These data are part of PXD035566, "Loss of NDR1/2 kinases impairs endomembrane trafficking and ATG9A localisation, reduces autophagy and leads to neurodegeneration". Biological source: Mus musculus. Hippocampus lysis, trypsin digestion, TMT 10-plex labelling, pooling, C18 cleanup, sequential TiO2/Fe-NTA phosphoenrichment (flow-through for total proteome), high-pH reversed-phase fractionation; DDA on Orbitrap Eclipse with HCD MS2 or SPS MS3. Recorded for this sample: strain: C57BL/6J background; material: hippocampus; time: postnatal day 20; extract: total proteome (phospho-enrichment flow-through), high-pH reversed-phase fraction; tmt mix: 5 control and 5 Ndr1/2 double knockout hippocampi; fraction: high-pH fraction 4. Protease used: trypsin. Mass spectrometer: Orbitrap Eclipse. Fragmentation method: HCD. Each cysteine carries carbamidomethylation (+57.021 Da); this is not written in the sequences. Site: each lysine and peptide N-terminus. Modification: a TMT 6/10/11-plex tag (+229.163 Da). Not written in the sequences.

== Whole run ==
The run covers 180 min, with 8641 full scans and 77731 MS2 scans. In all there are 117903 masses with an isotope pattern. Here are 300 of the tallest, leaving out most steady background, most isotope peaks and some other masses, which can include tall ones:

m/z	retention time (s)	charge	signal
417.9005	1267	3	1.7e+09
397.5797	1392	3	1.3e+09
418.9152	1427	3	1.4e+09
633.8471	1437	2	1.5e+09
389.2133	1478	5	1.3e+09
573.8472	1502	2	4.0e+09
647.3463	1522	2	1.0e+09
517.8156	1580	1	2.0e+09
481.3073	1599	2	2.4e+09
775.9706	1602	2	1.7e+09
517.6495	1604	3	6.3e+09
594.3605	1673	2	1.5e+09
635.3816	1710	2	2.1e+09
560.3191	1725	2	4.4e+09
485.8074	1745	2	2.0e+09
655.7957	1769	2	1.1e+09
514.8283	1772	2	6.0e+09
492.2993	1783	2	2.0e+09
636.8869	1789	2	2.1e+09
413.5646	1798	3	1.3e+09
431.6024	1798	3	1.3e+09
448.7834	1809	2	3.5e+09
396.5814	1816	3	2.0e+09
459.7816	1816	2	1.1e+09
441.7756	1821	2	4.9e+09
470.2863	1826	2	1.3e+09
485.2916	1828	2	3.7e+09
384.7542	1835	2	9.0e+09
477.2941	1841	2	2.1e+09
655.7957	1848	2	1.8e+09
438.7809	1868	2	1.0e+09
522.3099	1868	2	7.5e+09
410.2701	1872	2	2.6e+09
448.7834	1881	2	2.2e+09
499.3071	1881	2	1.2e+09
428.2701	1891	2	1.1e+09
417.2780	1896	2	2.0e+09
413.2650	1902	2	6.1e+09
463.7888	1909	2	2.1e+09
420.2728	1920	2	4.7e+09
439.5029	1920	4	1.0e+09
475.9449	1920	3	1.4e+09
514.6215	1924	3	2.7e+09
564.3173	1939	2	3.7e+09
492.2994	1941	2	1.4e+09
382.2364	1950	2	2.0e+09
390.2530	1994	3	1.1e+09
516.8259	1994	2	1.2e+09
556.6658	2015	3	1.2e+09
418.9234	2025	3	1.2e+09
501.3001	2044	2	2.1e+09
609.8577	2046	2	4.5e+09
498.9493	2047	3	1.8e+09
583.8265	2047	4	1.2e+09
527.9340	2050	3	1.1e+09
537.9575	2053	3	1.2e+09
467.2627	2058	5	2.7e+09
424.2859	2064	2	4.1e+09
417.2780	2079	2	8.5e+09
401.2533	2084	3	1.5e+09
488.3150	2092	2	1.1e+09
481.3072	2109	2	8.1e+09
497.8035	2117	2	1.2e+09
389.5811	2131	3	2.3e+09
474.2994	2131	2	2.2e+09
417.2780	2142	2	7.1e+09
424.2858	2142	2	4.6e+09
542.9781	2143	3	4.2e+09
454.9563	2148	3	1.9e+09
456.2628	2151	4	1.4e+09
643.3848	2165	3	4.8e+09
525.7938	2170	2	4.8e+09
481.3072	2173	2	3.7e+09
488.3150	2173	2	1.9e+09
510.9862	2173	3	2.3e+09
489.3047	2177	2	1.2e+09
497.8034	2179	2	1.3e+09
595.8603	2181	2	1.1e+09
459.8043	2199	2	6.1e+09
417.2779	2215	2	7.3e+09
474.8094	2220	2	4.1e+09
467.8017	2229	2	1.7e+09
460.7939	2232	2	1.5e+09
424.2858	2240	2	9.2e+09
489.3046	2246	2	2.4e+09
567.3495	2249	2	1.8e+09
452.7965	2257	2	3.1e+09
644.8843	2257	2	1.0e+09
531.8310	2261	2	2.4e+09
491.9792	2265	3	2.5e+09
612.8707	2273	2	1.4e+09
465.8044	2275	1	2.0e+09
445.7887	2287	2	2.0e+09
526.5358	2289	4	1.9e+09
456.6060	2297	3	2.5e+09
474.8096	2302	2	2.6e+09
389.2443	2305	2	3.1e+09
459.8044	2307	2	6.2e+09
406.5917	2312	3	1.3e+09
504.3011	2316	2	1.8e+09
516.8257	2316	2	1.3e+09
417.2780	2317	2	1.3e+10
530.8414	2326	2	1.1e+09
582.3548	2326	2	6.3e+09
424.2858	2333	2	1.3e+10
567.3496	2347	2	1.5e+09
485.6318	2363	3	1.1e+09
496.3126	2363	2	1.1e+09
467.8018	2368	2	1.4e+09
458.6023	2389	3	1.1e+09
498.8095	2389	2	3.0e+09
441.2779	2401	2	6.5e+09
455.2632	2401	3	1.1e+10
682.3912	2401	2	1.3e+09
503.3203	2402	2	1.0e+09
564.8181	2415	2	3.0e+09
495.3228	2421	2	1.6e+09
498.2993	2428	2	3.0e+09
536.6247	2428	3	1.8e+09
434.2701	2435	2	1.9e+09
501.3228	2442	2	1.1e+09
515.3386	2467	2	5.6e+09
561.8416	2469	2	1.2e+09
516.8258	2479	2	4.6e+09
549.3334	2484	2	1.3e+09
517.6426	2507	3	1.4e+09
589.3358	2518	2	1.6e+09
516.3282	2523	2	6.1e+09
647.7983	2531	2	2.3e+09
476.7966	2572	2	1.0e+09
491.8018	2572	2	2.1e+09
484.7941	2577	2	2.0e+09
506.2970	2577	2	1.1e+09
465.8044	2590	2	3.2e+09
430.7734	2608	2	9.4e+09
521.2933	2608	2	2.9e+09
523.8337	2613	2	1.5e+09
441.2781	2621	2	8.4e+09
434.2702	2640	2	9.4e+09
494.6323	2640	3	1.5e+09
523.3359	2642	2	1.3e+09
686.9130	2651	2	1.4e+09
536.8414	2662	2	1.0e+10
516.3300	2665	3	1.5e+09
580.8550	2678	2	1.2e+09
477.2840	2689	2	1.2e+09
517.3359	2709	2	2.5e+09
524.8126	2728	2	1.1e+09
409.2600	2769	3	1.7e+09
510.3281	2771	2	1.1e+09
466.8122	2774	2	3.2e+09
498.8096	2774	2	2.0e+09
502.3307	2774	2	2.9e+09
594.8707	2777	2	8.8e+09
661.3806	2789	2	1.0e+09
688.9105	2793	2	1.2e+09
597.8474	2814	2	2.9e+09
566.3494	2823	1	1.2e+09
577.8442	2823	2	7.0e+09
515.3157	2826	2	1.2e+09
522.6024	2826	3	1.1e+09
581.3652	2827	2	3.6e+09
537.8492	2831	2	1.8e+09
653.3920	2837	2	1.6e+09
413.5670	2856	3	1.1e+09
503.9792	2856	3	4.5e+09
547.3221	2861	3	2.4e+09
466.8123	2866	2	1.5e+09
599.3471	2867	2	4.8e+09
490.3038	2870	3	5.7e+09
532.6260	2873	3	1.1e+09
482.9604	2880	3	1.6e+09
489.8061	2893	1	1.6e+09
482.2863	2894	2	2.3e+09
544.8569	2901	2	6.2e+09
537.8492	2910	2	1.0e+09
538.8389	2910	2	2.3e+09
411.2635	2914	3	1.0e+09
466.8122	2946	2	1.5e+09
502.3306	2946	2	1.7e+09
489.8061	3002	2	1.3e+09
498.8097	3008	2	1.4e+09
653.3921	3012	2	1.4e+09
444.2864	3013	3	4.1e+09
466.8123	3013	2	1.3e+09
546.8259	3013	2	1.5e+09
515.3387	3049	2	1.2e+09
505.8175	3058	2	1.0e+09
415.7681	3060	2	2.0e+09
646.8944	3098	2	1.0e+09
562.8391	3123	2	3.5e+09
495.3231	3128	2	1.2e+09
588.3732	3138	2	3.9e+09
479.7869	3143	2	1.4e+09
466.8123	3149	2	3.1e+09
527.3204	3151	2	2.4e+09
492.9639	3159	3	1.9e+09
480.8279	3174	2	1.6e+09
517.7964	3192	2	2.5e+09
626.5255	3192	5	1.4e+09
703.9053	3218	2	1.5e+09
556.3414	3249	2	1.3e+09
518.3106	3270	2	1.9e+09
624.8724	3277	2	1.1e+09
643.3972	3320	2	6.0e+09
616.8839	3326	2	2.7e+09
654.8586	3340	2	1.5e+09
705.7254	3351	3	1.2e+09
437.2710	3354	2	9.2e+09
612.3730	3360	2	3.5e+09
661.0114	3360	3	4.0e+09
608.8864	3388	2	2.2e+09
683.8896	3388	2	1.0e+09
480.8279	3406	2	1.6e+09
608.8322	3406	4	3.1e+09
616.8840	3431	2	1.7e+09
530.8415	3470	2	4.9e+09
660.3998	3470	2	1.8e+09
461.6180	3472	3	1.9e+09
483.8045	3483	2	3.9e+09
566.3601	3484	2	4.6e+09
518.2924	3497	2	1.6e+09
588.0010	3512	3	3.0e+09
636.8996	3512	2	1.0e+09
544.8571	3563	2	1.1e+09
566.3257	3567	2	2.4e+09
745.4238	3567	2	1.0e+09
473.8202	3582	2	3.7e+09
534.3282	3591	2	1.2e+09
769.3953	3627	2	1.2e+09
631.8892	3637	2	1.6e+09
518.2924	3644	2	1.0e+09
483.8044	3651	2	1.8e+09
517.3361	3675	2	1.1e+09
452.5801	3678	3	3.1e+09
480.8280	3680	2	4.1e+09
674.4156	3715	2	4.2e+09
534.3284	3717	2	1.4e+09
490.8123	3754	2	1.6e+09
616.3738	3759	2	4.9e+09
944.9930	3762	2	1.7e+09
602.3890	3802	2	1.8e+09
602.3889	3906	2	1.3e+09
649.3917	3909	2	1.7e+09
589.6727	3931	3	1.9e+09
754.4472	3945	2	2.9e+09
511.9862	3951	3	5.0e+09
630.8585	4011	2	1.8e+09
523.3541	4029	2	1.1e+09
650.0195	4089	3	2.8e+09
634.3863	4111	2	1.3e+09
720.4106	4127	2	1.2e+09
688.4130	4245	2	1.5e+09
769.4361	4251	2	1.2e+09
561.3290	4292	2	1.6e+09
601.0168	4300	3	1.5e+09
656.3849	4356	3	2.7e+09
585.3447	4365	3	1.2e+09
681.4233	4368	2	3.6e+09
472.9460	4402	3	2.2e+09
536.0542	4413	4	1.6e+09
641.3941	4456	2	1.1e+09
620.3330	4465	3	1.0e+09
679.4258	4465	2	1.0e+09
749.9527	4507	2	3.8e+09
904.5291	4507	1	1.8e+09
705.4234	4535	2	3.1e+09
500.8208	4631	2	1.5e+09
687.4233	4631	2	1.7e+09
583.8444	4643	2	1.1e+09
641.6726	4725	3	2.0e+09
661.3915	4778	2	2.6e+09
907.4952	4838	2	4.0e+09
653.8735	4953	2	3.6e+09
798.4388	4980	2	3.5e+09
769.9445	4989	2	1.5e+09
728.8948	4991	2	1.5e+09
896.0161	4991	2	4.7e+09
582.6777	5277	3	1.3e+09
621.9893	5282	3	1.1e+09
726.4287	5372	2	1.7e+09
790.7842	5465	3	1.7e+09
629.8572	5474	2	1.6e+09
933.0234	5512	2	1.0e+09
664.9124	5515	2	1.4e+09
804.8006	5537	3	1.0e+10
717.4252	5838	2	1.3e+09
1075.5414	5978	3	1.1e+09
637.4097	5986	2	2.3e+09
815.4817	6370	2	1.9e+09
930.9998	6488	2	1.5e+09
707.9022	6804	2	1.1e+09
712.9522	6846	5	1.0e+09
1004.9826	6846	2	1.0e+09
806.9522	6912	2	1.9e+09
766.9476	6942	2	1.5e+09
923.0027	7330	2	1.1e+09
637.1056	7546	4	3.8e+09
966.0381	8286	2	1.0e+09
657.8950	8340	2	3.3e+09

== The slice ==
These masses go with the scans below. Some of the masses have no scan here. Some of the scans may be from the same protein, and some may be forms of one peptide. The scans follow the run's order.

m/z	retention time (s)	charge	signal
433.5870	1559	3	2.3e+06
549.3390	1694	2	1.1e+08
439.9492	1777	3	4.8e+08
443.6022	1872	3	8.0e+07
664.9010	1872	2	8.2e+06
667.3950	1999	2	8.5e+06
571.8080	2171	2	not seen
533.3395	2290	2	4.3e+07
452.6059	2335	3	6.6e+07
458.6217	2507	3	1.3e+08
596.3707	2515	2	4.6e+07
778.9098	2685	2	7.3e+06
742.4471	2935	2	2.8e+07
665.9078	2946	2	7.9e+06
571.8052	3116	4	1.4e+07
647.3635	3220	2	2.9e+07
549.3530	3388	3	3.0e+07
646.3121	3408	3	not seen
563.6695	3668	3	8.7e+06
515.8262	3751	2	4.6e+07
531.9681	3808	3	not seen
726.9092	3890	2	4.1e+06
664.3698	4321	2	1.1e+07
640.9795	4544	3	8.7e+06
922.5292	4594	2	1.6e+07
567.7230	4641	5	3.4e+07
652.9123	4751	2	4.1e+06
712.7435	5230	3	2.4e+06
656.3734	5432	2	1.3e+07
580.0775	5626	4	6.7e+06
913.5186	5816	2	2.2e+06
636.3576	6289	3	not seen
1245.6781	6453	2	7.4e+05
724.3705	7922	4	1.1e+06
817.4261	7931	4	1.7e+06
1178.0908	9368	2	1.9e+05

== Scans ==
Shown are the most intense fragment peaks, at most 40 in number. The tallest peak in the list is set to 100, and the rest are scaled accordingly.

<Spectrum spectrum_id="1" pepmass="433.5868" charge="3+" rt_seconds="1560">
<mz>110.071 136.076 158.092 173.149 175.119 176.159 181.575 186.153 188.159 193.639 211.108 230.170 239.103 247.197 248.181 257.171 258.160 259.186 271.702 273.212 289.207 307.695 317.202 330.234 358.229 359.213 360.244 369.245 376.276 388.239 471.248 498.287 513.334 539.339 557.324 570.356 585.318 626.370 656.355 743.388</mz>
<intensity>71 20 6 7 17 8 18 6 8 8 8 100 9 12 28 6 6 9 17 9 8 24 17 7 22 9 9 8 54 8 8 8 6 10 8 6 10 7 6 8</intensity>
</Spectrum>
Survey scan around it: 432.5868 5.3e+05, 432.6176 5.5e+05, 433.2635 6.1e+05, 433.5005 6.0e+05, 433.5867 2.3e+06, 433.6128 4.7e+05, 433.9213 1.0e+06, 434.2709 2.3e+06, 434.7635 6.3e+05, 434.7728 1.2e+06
Peptide call: RSPDVSPRR (0.80) / ERSASYK (0.15)
The evidence is split between these peptides.
Peak identities for the leading candidate:
y1 +R: 175.119
b1++ +R: 193.639
b3 +SP: 570.356
y1-NH3: 158.092
tag ion: 230.170

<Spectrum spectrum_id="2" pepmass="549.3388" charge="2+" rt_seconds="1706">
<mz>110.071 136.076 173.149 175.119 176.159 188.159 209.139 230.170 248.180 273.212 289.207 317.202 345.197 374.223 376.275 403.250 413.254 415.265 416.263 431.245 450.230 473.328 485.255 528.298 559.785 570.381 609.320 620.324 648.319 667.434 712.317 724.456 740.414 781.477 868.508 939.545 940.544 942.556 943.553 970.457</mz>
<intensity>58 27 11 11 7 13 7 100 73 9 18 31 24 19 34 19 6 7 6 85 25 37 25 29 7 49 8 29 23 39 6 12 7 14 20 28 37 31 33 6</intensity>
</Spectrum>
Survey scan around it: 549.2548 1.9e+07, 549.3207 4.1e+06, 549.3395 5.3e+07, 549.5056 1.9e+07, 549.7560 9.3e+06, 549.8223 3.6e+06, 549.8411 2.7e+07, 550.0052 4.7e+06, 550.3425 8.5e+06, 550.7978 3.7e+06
Peptide call: SGGPPPK (0.99)
Peak identities:
y1 +K: 376.275
y2 +P: 473.328
y3 +P: 570.381
y4 +P: 667.434
y5 +G: 724.456
y6 +G: 781.477
b1 +S: 317.202
b2 +G: 374.223
b3 +G: 431.245
b4 +P: 528.298
a1: 289.207
a3: 403.250
tag ion: 230.170

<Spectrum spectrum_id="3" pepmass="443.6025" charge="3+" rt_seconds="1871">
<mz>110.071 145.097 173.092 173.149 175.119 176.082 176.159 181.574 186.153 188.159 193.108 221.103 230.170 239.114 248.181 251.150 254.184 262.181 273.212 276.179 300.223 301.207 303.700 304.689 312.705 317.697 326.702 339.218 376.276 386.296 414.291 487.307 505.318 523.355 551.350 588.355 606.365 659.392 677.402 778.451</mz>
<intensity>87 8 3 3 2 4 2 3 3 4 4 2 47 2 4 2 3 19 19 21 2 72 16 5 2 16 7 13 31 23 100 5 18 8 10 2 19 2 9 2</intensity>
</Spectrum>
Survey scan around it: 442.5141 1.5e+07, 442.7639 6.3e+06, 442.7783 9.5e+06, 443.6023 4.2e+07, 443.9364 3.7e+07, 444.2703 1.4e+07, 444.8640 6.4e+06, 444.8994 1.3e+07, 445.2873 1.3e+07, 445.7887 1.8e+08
Peptide call: ALHTATEK (0.99)
Peak identities:
y1 +K: 376.276
y2 +E: 505.318
y3 +T: 606.365
y4 +A: 677.402
y5 +T: 778.451
b1 +A: 301.207
b2 +L: 414.291
b3 +H: 551.350
b3++: 276.179
b4++ +T: 326.702
y2-H2O: 487.307
y3-H2O: 588.355
y4-H2O: 659.392
b4-H2O++: 317.697
a1: 273.212
a2: 386.296
a3: 523.355
internal TA-CO: 145.097
internal TA: 173.092
internal HT-H2O: 221.103
internal HT: 239.114
internal LH: 251.150
immonium H: 110.071
tag ion: 230.170

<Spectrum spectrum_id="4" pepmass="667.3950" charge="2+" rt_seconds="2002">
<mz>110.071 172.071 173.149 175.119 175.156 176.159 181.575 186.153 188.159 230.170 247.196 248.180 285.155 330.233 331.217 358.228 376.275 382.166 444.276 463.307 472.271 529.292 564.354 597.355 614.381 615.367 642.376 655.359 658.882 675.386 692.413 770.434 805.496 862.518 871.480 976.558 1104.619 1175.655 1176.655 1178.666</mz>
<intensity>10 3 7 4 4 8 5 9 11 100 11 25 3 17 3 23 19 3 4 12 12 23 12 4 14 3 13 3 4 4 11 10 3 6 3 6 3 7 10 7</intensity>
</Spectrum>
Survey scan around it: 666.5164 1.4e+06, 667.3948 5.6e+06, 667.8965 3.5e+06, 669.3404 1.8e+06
Peptide call: QNGIQTSK (0.99)
Peak identities:
y1 +K: 376.275
y2 +S: 463.307
y3 +T: 564.354
y4 +Q: 692.413
y5 +I: 805.496
y6 +G: 862.518
y7 +N: 976.558
b1 +Q: 358.228
b2 +N: 472.271
b3 +G: 529.292
b4 +I: 642.376
b5 +Q: 770.434
b6 +T: 871.480
y4-NH3: 675.386
a1: 330.233
a2: 444.276
a4: 614.381
p-NH3++: 658.882
internal NG: 172.071
internal NGI: 285.155
tag ion: 230.170

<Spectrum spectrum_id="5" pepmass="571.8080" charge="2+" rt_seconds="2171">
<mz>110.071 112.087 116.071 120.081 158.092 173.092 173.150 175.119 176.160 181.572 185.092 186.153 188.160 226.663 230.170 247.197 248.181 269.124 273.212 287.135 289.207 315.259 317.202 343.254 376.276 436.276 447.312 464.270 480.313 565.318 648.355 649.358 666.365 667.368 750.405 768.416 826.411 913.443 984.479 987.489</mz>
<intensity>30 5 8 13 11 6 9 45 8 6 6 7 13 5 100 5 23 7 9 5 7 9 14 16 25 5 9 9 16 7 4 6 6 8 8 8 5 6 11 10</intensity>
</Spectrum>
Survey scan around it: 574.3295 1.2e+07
Peptide call: no confident match

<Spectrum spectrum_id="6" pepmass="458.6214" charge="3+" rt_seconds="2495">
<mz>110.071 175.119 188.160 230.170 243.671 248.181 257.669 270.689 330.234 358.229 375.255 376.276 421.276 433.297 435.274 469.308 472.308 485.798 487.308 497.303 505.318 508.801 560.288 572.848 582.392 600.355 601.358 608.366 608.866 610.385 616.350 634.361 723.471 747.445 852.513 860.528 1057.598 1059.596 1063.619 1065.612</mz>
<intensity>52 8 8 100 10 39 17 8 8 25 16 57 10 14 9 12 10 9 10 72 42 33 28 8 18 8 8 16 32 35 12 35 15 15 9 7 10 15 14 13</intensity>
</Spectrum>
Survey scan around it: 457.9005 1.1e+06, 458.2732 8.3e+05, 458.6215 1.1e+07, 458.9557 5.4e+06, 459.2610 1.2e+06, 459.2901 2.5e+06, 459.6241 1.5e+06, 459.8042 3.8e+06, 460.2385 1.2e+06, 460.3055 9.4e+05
Peptide call: QRLIEEK (0.75) / RQLLEEK (0.15) / QRLLEEK (0.05)
Peak identities for the leading candidate:
y1 +K: 376.276
y2 +E: 505.318
y3 +E: 634.361
y4 +I: 747.445
y5 +L: 860.528
b1 +Q: 358.229
b2++ +R: 257.669
b5++ +LIE: 435.274
y2-H2O: 487.308
y3-H2O: 616.350
b2-NH3: 497.303
b3-NH3: 610.385
b4-NH3: 723.471
b5-NH3: 852.513
a1: 330.234
tag ion: 230.170

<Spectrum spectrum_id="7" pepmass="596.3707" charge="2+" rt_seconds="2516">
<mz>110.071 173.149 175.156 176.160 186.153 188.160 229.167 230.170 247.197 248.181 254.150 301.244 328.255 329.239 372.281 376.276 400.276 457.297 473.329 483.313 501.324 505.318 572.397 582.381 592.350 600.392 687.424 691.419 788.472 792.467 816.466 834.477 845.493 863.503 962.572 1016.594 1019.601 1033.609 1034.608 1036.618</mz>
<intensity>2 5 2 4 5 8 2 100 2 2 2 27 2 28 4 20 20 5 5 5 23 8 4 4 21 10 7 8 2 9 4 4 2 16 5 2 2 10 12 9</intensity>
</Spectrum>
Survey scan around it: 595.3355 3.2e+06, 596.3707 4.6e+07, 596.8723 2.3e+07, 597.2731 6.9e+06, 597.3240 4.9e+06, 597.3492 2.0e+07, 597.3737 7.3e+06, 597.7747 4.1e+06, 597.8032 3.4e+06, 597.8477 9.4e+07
Peptide call: VATVSEK (0.99)
Peak identities:
y1 +K: 376.276
y2 +E: 505.318
y3 +S: 592.350
y4 +V: 691.419
y5 +T: 792.467
y6 +A: 863.503
b1 +V: 329.239
b2 +A: 400.276
b3 +T: 501.324
b4 +V: 600.392
b5 +S: 687.424
b6 +E: 816.466
y6-H2O: 845.493
b3-H2O: 483.313
b4-H2O: 582.381
a1: 301.244
a2: 372.281
a3: 473.329
a4: 572.397
a6: 788.472
tag ion: 230.170

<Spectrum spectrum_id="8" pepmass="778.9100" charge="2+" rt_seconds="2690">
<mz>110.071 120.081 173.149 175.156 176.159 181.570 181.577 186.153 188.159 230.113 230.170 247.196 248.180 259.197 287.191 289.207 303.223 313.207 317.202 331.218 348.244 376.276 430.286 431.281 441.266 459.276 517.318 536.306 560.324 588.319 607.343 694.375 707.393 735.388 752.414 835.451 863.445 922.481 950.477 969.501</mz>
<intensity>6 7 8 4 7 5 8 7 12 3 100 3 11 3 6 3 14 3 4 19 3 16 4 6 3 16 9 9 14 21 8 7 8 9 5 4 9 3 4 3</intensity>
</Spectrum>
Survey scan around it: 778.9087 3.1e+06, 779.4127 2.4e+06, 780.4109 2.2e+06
Peptide call: TQEFQSACK (0.99)
Peak identities:
y1 +K: 376.276
y2 +C: 536.306
y3 +A: 607.343
y4 +S: 694.375
y6 +FQ: 969.501
b1 +T: 331.218
b2 +Q: 459.276
b3 +E: 588.319
b4 +F: 735.388
b5 +Q: 863.445
b6 +S: 950.477
b2-H2O: 441.266
a1: 303.223
a2: 431.281
a3: 560.324
a4: 707.393
a5: 835.451
a6: 922.481
immonium F: 120.081
tag ion: 230.170

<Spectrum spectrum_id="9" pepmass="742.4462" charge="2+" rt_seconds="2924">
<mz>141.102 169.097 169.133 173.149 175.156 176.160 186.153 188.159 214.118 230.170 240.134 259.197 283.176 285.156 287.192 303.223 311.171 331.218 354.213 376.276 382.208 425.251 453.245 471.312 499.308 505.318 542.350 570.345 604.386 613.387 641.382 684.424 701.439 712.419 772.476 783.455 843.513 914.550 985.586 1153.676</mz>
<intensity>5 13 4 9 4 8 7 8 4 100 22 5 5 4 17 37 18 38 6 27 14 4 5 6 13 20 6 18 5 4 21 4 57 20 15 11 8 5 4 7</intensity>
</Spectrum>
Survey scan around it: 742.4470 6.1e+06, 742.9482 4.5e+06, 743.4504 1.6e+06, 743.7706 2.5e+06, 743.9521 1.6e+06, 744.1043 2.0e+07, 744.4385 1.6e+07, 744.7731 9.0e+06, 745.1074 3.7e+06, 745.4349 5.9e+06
Peptide call: TPAAAAAPVEK (0.99)
Peak identities:
y1 +K: 376.276
y2 +E: 505.318
y3 +V: 604.386
y4 +P: 701.439
y5 +A: 772.476
y6 +A: 843.513
y7 +A: 914.550
y8 +A: 985.586
y10 +PA: 1153.676
b1 +T: 331.218
b3 +PA: 499.308
b4 +A: 570.345
b5 +A: 641.382
b6 +A: 712.419
b7 +A: 783.455
a1: 303.223
a3: 471.312
a4: 542.350
a5: 613.387
a6: 684.424
internal PA-CO: 141.102
internal PA: 169.097
internal AAA: 214.118
internal PAA: 240.134
internal AAAA: 285.156
internal PAAA: 311.171
internal PAAAA: 382.208
internal PAAAAA: 453.245
tag ion: 230.170

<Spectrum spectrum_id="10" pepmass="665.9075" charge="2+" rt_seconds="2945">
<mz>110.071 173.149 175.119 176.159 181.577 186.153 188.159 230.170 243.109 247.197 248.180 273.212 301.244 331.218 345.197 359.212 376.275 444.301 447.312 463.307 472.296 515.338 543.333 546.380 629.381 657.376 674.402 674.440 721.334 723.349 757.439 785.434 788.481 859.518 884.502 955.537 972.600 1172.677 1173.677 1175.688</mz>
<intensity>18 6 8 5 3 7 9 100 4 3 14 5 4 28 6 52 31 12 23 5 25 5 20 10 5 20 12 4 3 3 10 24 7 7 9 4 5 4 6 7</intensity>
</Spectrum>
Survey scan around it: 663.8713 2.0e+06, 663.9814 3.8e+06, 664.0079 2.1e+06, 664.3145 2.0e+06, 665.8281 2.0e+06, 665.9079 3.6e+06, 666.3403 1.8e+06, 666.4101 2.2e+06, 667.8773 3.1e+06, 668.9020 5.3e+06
Peptide call: ELANQVAK (0.99)
Peak identities:
y1 +K: 376.275
y2 +A: 447.312
y3 +V: 546.380
y4 +Q: 674.440
y5 +N: 788.481
y6 +A: 859.518
y7 +L: 972.600
b1 +E: 359.212
b2 +L: 472.296
b3 +A: 543.333
b4 +N: 657.376
b5 +Q: 785.434
b6 +V: 884.502
b7 +A: 955.537
a1: 331.218
a2: 444.301
a3: 515.338
a4: 629.381
a5: 757.439
internal NQ: 243.109
tag ion: 230.170

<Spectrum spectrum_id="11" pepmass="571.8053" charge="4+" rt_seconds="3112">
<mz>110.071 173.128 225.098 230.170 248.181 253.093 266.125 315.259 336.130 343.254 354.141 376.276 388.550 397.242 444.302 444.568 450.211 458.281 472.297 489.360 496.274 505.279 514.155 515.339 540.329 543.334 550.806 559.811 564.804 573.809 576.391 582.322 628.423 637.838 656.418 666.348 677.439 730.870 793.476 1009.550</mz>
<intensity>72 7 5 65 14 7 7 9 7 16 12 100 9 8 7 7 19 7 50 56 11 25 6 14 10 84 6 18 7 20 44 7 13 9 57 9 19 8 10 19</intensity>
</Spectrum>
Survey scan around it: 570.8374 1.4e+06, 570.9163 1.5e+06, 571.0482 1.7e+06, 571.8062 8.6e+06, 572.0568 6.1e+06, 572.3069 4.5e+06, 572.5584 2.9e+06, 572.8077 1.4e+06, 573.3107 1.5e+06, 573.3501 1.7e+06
Peptide call: LEAIHTDHQGEM[Oxidation]TSLK (0.99)
Peak identities:
y1 +K: 376.276
y2 +L: 489.360
y3 +S: 576.391
y4 +T: 677.439
b1 +L: 343.254
b2 +E: 472.297
b3 +A: 543.334
b4 +I: 656.418
b5 +H: 793.476
b5++: 397.242
b7 +TD: 1009.550
b7++: 505.279
b8++ +H: 573.809
b9++ +Q: 637.838
b10++ +G: 666.348
b10+++: 444.568
b11++ +E: 730.870
b7-H2O++: 496.274
b8-H2O++: 564.804
a1: 315.259
a2: 444.302
a3: 515.339
a4: 628.423
internal DH-CO: 225.098
internal DH: 253.093
internal HQ: 266.125
internal HTD-H2O: 336.130
internal HTD: 354.141
immonium H: 110.071
tag ion: 230.170

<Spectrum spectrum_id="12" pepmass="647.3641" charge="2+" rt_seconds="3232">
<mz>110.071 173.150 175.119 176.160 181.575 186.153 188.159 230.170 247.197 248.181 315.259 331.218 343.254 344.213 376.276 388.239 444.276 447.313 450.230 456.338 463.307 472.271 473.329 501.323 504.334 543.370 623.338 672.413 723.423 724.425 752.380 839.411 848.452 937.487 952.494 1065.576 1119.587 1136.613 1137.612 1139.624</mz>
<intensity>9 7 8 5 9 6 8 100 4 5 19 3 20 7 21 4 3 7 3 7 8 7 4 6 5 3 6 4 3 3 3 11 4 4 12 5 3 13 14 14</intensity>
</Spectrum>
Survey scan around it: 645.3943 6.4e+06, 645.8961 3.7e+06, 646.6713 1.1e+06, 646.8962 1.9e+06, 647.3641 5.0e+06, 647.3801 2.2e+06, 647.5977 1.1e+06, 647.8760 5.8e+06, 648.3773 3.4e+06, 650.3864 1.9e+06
Peptide call: TGLLTETSSR (0.90)
Peak identities:
y1 +R: 175.119
y4 +TSS: 450.230
b1 +T: 331.218
b2 +G: 388.239
b3 +L: 501.323
a3: 473.329
tag ion: 230.170
Probable second peptide in the scan: IISECSK, charge 2, m/z 647.88; its peaks: y1 376.276, b2 456.338, y2 463.307, b3 543.370, y3 623.338, b4 672.413, y4 752.380, y5 839.411, y6 952.494

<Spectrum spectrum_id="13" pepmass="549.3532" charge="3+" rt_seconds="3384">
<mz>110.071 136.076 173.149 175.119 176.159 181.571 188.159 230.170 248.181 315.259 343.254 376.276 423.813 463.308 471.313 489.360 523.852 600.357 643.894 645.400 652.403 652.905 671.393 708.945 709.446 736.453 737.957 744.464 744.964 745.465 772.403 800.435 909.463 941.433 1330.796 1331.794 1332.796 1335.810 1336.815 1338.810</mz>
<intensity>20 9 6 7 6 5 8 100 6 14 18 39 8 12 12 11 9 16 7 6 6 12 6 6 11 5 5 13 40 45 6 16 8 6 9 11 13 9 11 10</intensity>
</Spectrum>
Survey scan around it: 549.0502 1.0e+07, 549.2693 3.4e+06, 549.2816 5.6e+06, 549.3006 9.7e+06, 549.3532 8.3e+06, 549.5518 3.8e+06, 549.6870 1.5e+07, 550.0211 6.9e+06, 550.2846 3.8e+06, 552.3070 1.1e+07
Peptide call: LQEAEIKK (0.98)
Peak identities:
y1 +K: 376.276
y3++ +IK: 423.813
y5++ +AE: 523.852
y7++ +QE: 652.403
b1 +L: 343.254
b2 +Q: 471.313
b3 +E: 600.357
b4 +A: 671.393
b5 +E: 800.435
y7-NH3++: 643.894
a1: 315.259
tag ion: 230.170

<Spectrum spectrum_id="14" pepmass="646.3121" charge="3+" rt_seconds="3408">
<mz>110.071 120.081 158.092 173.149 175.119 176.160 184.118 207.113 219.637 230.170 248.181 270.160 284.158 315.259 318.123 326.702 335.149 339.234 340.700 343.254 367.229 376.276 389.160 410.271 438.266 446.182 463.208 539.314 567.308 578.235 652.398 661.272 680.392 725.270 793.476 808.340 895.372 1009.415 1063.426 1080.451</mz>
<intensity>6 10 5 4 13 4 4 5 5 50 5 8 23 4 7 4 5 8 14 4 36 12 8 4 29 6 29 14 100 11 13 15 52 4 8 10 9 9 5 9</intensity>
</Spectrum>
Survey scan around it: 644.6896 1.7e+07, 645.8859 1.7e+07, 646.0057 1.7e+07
Peptide call: HAELIANSFM[Oxidation]DQCR (0.99)
Peak identities:
y1 +R: 175.119
y2 +C: 335.149
y3 +Q: 463.208
y4 +D: 578.235
y5 +M[Oxidation]: 725.270
b1 +H: 367.229
b1++: 184.118
b2 +A: 438.266
b2++: 219.637
b3 +E: 567.308
b3++: 284.158
b4 +L: 680.392
b4++: 340.700
b5 +I: 793.476
y1-NH3: 158.092
y2-NH3: 318.123
y3-NH3: 446.182
y5-CH4SO: 661.272
y6-CH4SO: 808.340
y7-CH4SO: 895.372
y8-CH4SO: 1009.415
y9-CH4SO: 1080.451
a1: 339.234
a2: 410.271
a3: 539.314
a4: 652.398
immonium H: 110.071
immonium F: 120.081
tag ion: 230.170

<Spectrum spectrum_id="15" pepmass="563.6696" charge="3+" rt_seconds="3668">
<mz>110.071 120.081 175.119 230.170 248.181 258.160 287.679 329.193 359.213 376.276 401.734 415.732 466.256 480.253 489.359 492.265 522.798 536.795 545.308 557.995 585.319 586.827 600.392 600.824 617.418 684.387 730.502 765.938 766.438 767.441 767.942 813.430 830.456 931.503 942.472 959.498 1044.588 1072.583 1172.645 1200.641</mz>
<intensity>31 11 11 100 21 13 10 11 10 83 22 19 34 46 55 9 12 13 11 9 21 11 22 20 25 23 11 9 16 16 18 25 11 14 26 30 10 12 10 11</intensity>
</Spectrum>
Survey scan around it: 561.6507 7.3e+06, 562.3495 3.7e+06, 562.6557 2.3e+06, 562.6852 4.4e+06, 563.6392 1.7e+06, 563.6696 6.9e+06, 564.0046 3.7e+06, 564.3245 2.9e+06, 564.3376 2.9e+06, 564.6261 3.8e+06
Peptide call: ERSVEELQLK (0.99)
Peak identities:
y1 +K: 376.276
y2 +L: 489.359
y3 +Q: 617.418
y4 +L: 730.502
b1 +E: 359.213
b2++ +R: 258.160
b5 +SVE: 830.456
b5++: 415.732
b6 +E: 959.498
b6++: 480.253
b7 +L: 1072.583
b7++: 536.795
b8 +Q: 1200.641
b8++: 600.824
y3-NH3: 600.392
b3-NH3: 585.319
b4-NH3: 684.387
b5-NH3: 813.430
b6-NH3: 942.472
a6: 931.503
a7: 1044.588
a8: 1172.645
p-NH3+++: 557.995
tag ion: 230.170

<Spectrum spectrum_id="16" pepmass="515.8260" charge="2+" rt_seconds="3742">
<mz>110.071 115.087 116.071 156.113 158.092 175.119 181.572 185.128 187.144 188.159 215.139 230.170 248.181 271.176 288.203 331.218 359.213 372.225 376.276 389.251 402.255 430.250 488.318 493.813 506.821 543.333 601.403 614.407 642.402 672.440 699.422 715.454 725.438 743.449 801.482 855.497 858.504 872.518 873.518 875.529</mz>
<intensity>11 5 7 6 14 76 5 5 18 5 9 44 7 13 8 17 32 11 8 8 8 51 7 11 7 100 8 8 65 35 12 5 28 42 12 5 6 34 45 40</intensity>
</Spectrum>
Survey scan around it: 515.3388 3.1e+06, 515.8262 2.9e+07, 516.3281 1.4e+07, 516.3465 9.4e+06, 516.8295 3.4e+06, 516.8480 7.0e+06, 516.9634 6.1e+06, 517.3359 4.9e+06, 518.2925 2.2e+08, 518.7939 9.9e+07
Peptide call: EALVTIR (0.95)
Peak identities:
y1 +R: 175.119
y2 +I: 288.203
y3 +T: 389.251
y4 +V: 488.318
y5 +L: 601.403
y6 +A: 672.440
b1 +E: 359.213
b2 +A: 430.250
b3 +L: 543.333
b4 +V: 642.402
b5 +T: 743.449
y1-NH3: 158.092
y2-NH3: 271.176
y3-NH3: 372.225
b5-H2O: 725.438
a1: 331.218
a2: 402.255
a4: 614.407
a5: 715.454
p-H2O++: 506.821
internal AL: 185.128
internal TI-CO: 187.144
internal TI: 215.139
tag ion: 230.170

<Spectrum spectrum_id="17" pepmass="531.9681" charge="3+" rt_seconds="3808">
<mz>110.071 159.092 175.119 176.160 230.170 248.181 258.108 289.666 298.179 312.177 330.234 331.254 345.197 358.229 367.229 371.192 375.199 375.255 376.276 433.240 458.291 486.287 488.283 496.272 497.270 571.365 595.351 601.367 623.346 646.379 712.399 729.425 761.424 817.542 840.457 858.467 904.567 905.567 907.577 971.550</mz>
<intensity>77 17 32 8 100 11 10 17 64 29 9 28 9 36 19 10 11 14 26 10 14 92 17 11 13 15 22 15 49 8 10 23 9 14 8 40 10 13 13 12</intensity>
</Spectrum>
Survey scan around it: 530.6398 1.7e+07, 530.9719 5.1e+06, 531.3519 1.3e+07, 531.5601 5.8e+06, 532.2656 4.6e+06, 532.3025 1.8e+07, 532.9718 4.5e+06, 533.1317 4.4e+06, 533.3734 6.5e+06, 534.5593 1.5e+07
Peptide call: QQHIEQLLAER (0.99)
Peak identities:
y1 +R: 175.119
y3 +AE: 375.199
y4 +L: 488.283
y5 +L: 601.367
y6 +Q: 729.425
y7 +E: 858.467
y8 +I: 971.550
b1 +Q: 358.229
b2 +Q: 486.287
b3 +H: 623.346
b3++: 312.177
b5++ +IE: 433.240
b6++ +Q: 497.270
y6-NH3: 712.399
y7-H2O: 840.457
a1: 330.234
a2: 458.291
a3: 595.351
internal EQ: 258.108
internal IEQ: 371.192
immonium H: 110.071
tag ion: 230.170

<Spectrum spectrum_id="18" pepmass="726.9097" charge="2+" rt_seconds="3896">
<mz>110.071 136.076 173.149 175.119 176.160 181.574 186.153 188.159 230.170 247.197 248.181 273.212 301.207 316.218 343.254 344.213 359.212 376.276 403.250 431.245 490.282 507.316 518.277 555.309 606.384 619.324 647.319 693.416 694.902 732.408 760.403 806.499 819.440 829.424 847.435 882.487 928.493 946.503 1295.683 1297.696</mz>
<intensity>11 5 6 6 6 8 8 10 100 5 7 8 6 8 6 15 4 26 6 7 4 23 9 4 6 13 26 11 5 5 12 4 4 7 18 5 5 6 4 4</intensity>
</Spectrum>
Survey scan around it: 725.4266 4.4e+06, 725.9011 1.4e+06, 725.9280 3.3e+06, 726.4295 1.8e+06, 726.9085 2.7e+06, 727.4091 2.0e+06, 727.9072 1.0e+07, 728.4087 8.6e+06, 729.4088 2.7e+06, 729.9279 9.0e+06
Peptide call: NSSELSVMK (0.99)
Peak identities:
y1 +K: 376.276
y2 +M: 507.316
y3 +V: 606.384
y4 +S: 693.416
y5 +L: 806.499
y8++ +SSE: 555.309
b1 +N: 344.213
b2 +S: 431.245
b3 +S: 518.277
b4 +E: 647.319
b5 +L: 760.403
b6 +S: 847.435
b7 +V: 946.503
b6-H2O: 829.424
b7-H2O: 928.493
a1: 316.218
a2: 403.250
a3: 490.282
a4: 619.324
a5: 732.408
a6: 819.440
tag ion: 230.170

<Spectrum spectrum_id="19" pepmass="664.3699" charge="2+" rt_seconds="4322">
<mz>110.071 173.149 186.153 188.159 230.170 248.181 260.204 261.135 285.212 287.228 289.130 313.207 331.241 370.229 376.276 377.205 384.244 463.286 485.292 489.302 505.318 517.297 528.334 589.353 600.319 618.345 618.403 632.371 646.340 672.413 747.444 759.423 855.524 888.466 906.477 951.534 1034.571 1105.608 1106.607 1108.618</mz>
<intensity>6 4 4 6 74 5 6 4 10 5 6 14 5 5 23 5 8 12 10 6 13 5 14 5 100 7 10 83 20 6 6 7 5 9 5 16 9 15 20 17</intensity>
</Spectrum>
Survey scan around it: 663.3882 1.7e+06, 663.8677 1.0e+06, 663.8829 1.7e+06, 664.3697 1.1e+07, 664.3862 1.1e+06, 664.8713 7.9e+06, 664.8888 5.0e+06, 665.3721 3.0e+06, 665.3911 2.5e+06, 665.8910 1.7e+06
Peptide call: M[Oxidation]GFEIEK (0.90)
Peak identities:
y1 +K: 376.276
y2 +E: 505.318
y3 +I: 618.403
y4 +E: 747.444
y6 +GF: 951.534
b1 +M[Oxidation]: 377.205
b2-CH4SO: 370.229
b3-CH4SO: 517.297
b4-CH4SO: 646.340
b5-CH4SO: 759.423
b6-CH4SO: 888.466
p-CH4SO++: 632.371
tag ion: 230.170

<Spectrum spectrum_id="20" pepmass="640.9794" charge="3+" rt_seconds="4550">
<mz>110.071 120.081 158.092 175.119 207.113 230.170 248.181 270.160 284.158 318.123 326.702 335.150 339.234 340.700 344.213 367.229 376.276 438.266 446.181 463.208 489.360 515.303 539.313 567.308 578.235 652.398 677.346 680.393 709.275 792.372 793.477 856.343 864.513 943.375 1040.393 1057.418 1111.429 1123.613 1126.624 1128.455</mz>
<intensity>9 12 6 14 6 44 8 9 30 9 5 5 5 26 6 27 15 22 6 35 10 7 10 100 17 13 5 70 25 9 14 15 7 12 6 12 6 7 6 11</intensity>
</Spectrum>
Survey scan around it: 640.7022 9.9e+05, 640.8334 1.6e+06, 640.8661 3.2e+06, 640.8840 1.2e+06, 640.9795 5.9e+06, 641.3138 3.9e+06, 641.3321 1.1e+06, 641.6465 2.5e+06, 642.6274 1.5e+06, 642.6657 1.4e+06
Relative to scan 14, the neutral mass is about 16.00 Da lighter. Recurring here: that scan's b3++, b4, b4++, b5, y1, y2, y3 and y4. Shifted by that mass: that scan's y5 to 709.275.
Peptide call: HAELIANSFMDQCR (0.99)
Peak identities:
y1 +R: 175.119
y2 +C: 335.150
y3 +Q: 463.208
y4 +D: 578.235
y5 +M: 709.275
y6 +F: 856.343
y7 +S: 943.375
y8 +N: 1057.418
y9 +A: 1128.455
b1 +H: 367.229
b2 +A: 438.266
b3 +E: 567.308
b3++: 284.158
b4 +L: 680.393
b4++: 340.700
b5 +I: 793.477
b6 +A: 864.513
y1-NH3: 158.092
y2-NH3: 318.123
y3-NH3: 446.181
y8-NH3: 1040.393
y9-NH3: 1111.429
a1: 339.234
a3: 539.313
a4: 652.398
immonium H: 110.071
immonium F: 120.081
tag ion: 230.170

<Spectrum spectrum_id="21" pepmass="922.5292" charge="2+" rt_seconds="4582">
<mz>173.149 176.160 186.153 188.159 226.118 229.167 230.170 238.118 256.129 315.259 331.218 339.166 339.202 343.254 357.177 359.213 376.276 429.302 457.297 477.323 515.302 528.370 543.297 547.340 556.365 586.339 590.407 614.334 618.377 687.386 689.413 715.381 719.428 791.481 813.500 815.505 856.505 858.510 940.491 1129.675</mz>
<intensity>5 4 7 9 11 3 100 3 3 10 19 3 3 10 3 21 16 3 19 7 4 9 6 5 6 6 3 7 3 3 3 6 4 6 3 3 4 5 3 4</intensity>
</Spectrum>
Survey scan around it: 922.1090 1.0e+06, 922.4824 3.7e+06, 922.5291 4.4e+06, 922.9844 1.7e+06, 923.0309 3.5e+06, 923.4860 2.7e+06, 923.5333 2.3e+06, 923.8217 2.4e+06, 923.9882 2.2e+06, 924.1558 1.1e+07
Peptide call: EPSATPQISNLTK (0.99)
Peak identities:
y1 +K: 376.276
y2 +T: 477.323
y3 +L: 590.407
y5 +SN: 791.481
y8 +PQI: 1129.675
b1 +E: 359.213
b3 +PS: 543.297
b4 +A: 614.334
b5 +T: 715.381
b7 +PQ: 940.491
a1: 331.218
a3: 515.302
a4: 586.339
a5: 687.386
internal PSA-H2O: 238.118
internal PSA: 256.129
internal PQI: 339.202
internal PSAT: 357.177
tag ion: 230.170

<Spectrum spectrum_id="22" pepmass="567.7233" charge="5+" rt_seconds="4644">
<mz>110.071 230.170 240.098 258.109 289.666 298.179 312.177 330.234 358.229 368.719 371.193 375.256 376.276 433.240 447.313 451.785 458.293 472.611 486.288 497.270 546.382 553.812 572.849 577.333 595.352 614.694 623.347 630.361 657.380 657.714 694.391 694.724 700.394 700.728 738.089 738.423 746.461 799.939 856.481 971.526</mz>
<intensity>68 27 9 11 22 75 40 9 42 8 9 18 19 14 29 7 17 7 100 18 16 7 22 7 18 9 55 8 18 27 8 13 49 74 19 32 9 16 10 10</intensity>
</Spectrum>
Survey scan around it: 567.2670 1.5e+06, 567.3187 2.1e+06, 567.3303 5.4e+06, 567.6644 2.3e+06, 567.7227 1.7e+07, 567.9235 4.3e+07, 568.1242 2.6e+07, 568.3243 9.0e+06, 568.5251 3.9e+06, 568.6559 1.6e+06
Relative to scan 17, the neutral mass is about 1240.70 Da heavier. Recurring here: scan 17's b1, b2, b3, b3++, b5++ and b6++.
Peptide call: QQHIEQLLAERDLERAEVAK (0.99)
Peak identities:
y1 +K: 376.276
y2 +A: 447.313
y3 +V: 546.382
y5 +AE: 746.461
y6++ +R: 451.785
y8++ +LE: 572.849
y9++ +D: 630.361
y10+++ +R: 472.611
y14+++: 614.694
y15+++ +Q: 657.380
y16+++ +E: 700.394
y17+++ +I: 738.089
b1 +Q: 358.229
b2 +Q: 486.288
b3 +H: 623.347
b3++: 312.177
b4++ +I: 368.719
b5++ +E: 433.240
b6++ +Q: 497.270
b7++ +L: 553.812
y12-NH3++: 799.939
y13-NH3++: 856.481
a1: 330.234
a2: 458.293
a3: 595.352
internal EQ-H2O: 240.098
internal EQ: 258.109
internal IEQ: 371.193
immonium H: 110.071
tag ion: 230.170
y15+++ isotope: 657.714
y16+++ isotope: 700.728
y17+++ isotope: 738.423

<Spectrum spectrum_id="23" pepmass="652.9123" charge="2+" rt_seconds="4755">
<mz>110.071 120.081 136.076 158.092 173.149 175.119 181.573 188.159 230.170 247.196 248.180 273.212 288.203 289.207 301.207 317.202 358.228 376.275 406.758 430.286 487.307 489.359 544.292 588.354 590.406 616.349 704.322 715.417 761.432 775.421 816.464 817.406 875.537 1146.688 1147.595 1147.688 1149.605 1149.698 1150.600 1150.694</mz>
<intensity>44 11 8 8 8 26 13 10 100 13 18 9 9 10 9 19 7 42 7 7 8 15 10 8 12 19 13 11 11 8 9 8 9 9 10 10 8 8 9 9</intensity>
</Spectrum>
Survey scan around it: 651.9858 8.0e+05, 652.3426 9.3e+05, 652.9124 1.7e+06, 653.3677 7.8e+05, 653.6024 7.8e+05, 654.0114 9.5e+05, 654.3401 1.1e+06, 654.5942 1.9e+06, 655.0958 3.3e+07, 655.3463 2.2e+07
Peptide call: SIGEVTLK (0.99)
Peak identities:
y1 +K: 376.275
y2 +L: 489.359
y3 +T: 590.406
y6 +GEV: 875.537
b1 +S: 317.202
b2 +I: 430.286
b3 +G: 487.307
b4 +E: 616.349
b5 +V: 715.417
b6 +T: 816.464
a1: 289.207
a4: 588.354
tag ion: 230.170

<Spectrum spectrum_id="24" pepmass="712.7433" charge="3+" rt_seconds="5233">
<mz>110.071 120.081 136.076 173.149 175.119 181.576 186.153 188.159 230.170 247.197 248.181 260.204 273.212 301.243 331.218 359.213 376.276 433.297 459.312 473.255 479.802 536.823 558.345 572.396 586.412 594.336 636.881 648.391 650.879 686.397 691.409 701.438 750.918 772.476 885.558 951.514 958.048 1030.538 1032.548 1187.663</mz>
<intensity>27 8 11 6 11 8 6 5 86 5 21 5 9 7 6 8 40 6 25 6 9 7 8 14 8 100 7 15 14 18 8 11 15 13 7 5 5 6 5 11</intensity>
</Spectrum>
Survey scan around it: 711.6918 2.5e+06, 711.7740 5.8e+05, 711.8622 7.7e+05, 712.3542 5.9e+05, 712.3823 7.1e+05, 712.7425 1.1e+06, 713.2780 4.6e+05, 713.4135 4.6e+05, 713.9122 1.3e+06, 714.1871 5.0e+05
Peptide call: EKLENDIAEIM[Oxidation]K (0.99)
Peak identities:
y1 +K: 376.276
b1 +E: 359.213
b4++ +KLE: 479.802
b5++ +N: 536.823
b6 +D: 1187.663
b6++: 594.336
b7++ +I: 650.879
b8++ +A: 686.397
b9++ +E: 750.918
y2-CH4SO: 459.312
y3-CH4SO: 572.396
y4-CH4SO: 701.438
y5-CH4SO: 772.476
y6-CH4SO: 885.558
a1: 331.218
p-CH4SO+++: 691.409
tag ion: 230.170

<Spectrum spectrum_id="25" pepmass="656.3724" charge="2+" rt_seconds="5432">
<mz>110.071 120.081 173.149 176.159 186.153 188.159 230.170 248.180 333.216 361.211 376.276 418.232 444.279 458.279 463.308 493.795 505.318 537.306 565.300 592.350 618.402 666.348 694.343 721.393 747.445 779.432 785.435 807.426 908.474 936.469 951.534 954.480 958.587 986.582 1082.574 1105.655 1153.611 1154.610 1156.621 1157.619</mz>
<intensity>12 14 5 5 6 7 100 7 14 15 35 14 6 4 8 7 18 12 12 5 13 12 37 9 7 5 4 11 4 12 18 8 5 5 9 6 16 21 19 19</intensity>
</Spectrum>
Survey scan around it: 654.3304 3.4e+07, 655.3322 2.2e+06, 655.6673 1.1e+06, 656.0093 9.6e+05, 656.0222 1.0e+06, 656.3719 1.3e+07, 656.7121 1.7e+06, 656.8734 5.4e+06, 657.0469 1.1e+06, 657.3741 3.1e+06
Relative to scan 19, the neutral mass is about 16.00 Da lighter. Shared peaks include scan 19's y1, y2, y3, y4 and y6. Moved by the same mass: that scan's b1 to 361.211.
Peptide call: MGFEIEK (0.99)
Peak identities:
y1 +K: 376.276
y2 +E: 505.318
y3 +I: 618.402
y4 +E: 747.445
y6 +GF: 951.534
b1 +M: 361.211
b2 +G: 418.232
b3 +F: 565.300
b4 +E: 694.343
b5 +I: 807.426
b6 +E: 936.469
a1: 333.216
a3: 537.306
a4: 666.348
a5: 779.432
a6: 908.474
immonium F: 120.081
tag ion: 230.170

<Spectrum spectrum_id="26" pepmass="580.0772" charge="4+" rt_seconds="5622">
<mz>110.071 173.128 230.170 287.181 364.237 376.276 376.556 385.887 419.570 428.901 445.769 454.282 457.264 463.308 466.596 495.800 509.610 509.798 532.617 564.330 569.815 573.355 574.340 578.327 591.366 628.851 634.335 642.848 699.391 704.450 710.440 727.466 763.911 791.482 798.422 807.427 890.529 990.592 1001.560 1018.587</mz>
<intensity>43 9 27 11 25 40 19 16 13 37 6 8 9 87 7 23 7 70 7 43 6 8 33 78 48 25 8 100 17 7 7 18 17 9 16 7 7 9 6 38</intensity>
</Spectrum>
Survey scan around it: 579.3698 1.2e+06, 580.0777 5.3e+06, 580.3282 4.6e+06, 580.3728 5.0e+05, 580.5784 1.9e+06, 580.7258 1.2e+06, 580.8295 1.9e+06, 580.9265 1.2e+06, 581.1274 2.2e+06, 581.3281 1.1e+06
Peptide call: LRLDYQHEIESLQSK (0.99)
Peak identities:
y1 +K: 376.276
y2 +S: 463.308
y3 +Q: 591.366
y4 +L: 704.450
y5 +S: 791.482
b4: 727.466
b4++: 364.237
b5 +Y: 890.529
b5++: 445.769
b6 +Q: 1018.587
b6++: 509.798
b7++ +H: 578.327
b7+++: 385.887
b8++ +E: 642.848
b8+++: 428.901
b9++ +I: 699.391
b9+++: 466.596
b10++ +E: 763.911
b10+++: 509.610
b11++ +S: 807.427
y3-H2O: 573.355
y3-NH3: 574.340
y3-H2O++: 287.181
b4-NH3: 710.440
b6-NH3: 1001.560
b7-NH3++: 569.815
b8-NH3++: 634.335
b11-H2O++: 798.422
a6: 990.592
immonium H: 110.071
tag ion: 230.170

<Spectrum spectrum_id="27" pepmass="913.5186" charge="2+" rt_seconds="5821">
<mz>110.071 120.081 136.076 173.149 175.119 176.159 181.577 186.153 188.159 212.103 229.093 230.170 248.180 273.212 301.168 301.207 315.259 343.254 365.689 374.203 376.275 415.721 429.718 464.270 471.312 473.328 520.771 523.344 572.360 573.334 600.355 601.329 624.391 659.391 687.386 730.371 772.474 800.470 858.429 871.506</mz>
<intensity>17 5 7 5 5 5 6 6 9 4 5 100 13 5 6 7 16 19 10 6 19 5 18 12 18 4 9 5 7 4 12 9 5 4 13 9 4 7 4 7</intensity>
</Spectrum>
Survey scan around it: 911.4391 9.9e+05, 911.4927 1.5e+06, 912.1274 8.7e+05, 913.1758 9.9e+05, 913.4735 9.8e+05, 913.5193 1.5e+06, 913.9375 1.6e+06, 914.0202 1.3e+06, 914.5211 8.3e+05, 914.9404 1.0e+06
Peptide call: LQESLATTETFK (0.99)
Peak identities:
y1 +K: 376.275
y2 +F: 523.344
y3 +T: 624.391
b1 +L: 343.254
b2 +Q: 471.312
b3 +E: 600.355
b4 +S: 687.386
b5 +L: 800.470
b6 +A: 871.506
a1: 315.259
a3: 572.360
a4: 659.391
a5: 772.474
immonium F: 120.081
tag ion: 230.170

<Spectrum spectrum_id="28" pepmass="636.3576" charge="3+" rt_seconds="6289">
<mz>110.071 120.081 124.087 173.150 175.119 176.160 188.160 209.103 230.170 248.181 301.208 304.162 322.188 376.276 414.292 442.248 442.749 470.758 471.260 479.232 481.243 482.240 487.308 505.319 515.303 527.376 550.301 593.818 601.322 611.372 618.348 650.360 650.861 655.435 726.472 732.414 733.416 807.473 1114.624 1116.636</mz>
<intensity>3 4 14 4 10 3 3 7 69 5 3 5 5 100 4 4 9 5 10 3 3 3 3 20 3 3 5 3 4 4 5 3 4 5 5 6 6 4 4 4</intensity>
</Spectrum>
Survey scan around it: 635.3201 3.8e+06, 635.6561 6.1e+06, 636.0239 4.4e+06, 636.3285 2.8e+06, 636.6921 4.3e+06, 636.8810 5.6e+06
Peptide call: ELRVEQDSLLTAFR as its M+1 isotope (0.80)
Peak identities:
y1 +R: 175.119
y2 +F: 322.188
y7: 807.473
b7++: 550.301
b8++ +S: 593.818
b9++ +L: 650.360
b3-NH3: 611.372
immonium F: 120.081
tag ion: 230.170
b9++ isotope: 650.861

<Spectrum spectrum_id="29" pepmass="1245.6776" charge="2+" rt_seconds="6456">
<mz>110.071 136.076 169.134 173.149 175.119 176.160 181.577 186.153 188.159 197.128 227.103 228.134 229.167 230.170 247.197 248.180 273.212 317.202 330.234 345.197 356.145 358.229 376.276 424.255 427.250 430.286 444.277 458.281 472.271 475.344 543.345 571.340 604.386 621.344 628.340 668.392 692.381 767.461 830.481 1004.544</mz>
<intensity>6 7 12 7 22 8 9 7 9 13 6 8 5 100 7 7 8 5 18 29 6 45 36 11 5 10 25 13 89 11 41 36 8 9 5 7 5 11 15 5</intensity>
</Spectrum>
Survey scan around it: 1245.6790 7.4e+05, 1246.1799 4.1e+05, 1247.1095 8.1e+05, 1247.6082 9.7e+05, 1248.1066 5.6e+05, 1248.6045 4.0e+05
Peptide call: QNVPVINITYDSSPEEVK (0.99)
Peak identities:
y1 +K: 376.276
y2 +V: 475.344
y3 +E: 604.386
y5 +PE: 830.481
y7 +SS: 1004.544
b1 +Q: 358.229
b2 +N: 472.271
b3 +V: 571.340
b4 +P: 668.392
b5 +V: 767.461
a1: 330.234
a2: 444.277
a3: 543.345
internal VP-CO: 169.134
internal VP: 197.128
internal PE: 227.103
internal IN: 228.134
internal PEE: 356.145
internal PVIN: 424.255
immonium Y: 136.076
tag ion: 230.170

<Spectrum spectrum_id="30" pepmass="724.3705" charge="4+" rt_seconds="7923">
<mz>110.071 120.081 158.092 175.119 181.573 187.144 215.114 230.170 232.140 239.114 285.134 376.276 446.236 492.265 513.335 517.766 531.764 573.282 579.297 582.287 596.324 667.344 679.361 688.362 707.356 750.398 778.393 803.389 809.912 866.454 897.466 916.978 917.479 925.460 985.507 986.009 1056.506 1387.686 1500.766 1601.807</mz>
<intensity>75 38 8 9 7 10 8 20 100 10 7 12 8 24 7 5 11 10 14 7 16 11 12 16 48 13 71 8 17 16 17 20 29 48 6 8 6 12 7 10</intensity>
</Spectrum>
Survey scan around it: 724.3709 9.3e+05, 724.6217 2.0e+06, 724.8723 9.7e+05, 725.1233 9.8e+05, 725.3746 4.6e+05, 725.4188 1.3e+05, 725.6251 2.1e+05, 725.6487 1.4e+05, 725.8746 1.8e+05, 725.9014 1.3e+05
Peptide call: FDSQAFHTIGVEFLNRDLEVDGR (0.99)
Peak identities:
y1 +R: 175.119
y2 +G: 232.140
y4 +VD: 446.236
y6 +LE: 688.362
y7 +D: 803.389
y14++: 809.912
y15++ +I: 866.454
y16++ +T: 916.978
y17++ +H: 985.507
b2 +FD: 492.265
b3 +S: 579.297
b4 +Q: 707.356
b5 +A: 778.393
b6 +F: 925.460
b7++ +H: 531.764
b8++ +T: 582.287
b10++ +IG: 667.344
y1-NH3: 158.092
y2-NH3: 215.114
y9-NH3: 1056.506
b8-H2O++: 573.282
a4: 679.361
a5: 750.398
a6: 897.466
internal HT: 239.114
internal FH: 285.134
immonium H: 110.071
immonium F: 120.081
tag ion: 230.170
y16++ isotope: 917.479
y17++ isotope: 986.009

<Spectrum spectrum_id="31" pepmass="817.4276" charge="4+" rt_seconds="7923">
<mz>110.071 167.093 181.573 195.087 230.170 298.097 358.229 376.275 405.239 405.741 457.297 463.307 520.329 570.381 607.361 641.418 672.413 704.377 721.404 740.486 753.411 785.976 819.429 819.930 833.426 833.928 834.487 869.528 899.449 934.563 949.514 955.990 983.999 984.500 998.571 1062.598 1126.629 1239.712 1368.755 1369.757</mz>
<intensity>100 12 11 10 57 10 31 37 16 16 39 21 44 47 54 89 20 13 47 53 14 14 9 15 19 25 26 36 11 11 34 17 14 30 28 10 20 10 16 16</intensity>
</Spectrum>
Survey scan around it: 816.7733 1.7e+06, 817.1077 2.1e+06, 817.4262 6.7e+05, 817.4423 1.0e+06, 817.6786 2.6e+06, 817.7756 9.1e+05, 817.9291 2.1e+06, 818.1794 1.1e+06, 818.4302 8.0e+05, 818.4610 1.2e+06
Peptide call: QVLAVEEQLEHCMLGHTIDLNSGSK (0.99)
Peak identities:
y1 +K: 376.275
y2 +S: 463.307
y3 +G: 520.329
y4 +S: 607.361
y5 +N: 721.404
y6 +L: 834.487
y7 +D: 949.514
y8 +I: 1062.598
b1 +Q: 358.229
b2 +V: 457.297
b3 +L: 570.381
b4 +A: 641.418
b5 +V: 740.486
b6 +E: 869.528
b7 +E: 998.571
b8 +Q: 1126.629
b9 +L: 1239.712
b10 +E: 1368.755
b11++ +H: 753.411
b12++ +C: 833.426
b15++ +MLG: 983.999
y5-NH3: 704.377
internal GH-CO: 167.093
internal GH: 195.087
internal HC: 298.097
immonium H: 110.071
tag ion: 230.170
b12++ isotope: 833.928
b15++ isotope: 984.500
b10 isotope: 1369.757

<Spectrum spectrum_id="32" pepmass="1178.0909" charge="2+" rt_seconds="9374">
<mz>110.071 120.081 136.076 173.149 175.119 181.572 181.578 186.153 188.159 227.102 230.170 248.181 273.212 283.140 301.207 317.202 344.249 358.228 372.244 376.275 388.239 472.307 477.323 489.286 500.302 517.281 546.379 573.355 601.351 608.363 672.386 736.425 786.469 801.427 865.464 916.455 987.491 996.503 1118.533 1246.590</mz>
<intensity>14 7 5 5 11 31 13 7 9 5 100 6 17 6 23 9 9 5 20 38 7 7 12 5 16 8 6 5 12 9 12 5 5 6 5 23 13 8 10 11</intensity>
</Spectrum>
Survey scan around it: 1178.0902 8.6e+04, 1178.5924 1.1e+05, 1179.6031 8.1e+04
Peptide call: AAQTAEDAMQIMEQMTK (0.99)
Peak identities:
y1 +K: 376.275
y2 +T: 477.323
y3 +M: 608.363
y4 +Q: 736.425
y5 +E: 865.464
y6 +M: 996.503
b1 +A: 301.207
b2 +A: 372.244
b3 +Q: 500.302
b4 +T: 601.351
b5 +A: 672.386
b6 +E: 801.427
b7 +D: 916.455
b8 +A: 987.491
b9 +M: 1118.533
b10 +Q: 1246.590
a1: 273.212
a2: 344.249
a3: 472.307
a4: 573.355
tag ion: 230.170

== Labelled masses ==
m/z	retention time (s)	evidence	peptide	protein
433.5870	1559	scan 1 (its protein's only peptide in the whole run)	RSPDVSPRR (uncertain)	Slc35f3, if the peptide is right (rests on one peptide)
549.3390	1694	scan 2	SGGPPPK	Rbmx (or a close relative)
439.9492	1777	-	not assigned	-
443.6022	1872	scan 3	ALHTATEK	Clip1
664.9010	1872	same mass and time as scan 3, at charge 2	ALHTATEK	Clip1
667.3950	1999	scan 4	QNGIQTSK	Stx5
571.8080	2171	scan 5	not assigned	-
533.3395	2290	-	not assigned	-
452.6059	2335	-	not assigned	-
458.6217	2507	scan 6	QRLIEEK (uncertain)	Ddx50 (or a close relative), if the peptide is right
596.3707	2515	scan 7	VATVSEK	Clip1
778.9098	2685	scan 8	TQEFQSACK	Stx5
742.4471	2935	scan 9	TPAAAAAPVEK	Clip1
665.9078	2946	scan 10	ELANQVAK	Ddx50
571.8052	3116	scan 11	LEAIHTDHQGEM[Oxidation]TSLK	Clip1
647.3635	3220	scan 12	TGLLTETSSR	Clip1
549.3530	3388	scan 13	LQEAEIKK	a variant or close relative of Clip1
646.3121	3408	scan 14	HAELIANSFM[Oxidation]DQCR	Atxn10
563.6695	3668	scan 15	ERSVEELQLK	Clip1
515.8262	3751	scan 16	EALVTIR	Atxn10 (or a close relative)
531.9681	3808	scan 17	QQHIEQLLAER	Clip1 (or a close relative)
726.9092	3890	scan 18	NSSELSVMK	Eps8
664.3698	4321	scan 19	M[Oxidation]GFEIEK	Atxn10
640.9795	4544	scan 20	HAELIANSFMDQCR	Atxn10
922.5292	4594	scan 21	EPSATPQISNLTK	Clip1
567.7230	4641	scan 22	QQHIEQLLAERDLERAEVAK	Clip1 (or a close relative)
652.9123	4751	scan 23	SIGEVTLK	Clip1
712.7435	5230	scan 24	EKLENDIAEIM[Oxidation]K	Clip1
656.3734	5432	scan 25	MGFEIEK	Atxn10
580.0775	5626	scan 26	LRLDYQHEIESLQSK	Clip1
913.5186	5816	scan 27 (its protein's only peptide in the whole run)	LQESLATTETFK	Slc27a3 (rests on one peptide)
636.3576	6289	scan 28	ELRVEQDSLLTAFR as its M+1 isotope (uncertain)	Atxn10, if the peptide is right
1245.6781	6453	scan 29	QNVPVINITYDSSPEEVK	Eps8
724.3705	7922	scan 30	FDSQAFHTIGVEFLNRDLEVDGR	Rab9b
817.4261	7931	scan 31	QVLAVEEQLEHCMLGHTIDLNSGSK	Rab9b
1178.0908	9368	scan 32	AAQTAEDAMQIMEQMTK	Clip1

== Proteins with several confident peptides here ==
- Scans 3, 7, 9, 11, 12, 13, 15, 17, 21, 22, 23, 24, 26 and 32: 14 peptides of CAP-Gly domain-containing linker protein 1 (Clip1, Q922J3) or of its close relatives.
- Scans 4 and 8: 2 peptides of Syntaxin-5 (Stx5, Q8K1E0). These scans cover residues 61-69 and 75-82 of its 355 residues.
- Scans 14, 16, 19, 20 and 25: 3 peptides of Ataxin-10 (Atxn10, P28658). These scans cover residues 271-284, 299-305 and 453-459 of its 475 residues. 1 of the peptides could also come from a close relative. Scan 28 may belong here too.
- Scans 18 and 29: 2 peptides of Epidermal growth factor receptor kinase substrate 8 (Eps8, Q08509). These scans cover residues 545-553 and 713-730 of its 821 residues.
- Scans 30 and 31: 2 peptides of Ras-related protein Rab-9B (Rab9b, Q8BHH2). These scans cover residues 32-54 and 171-195 of its 201 residues.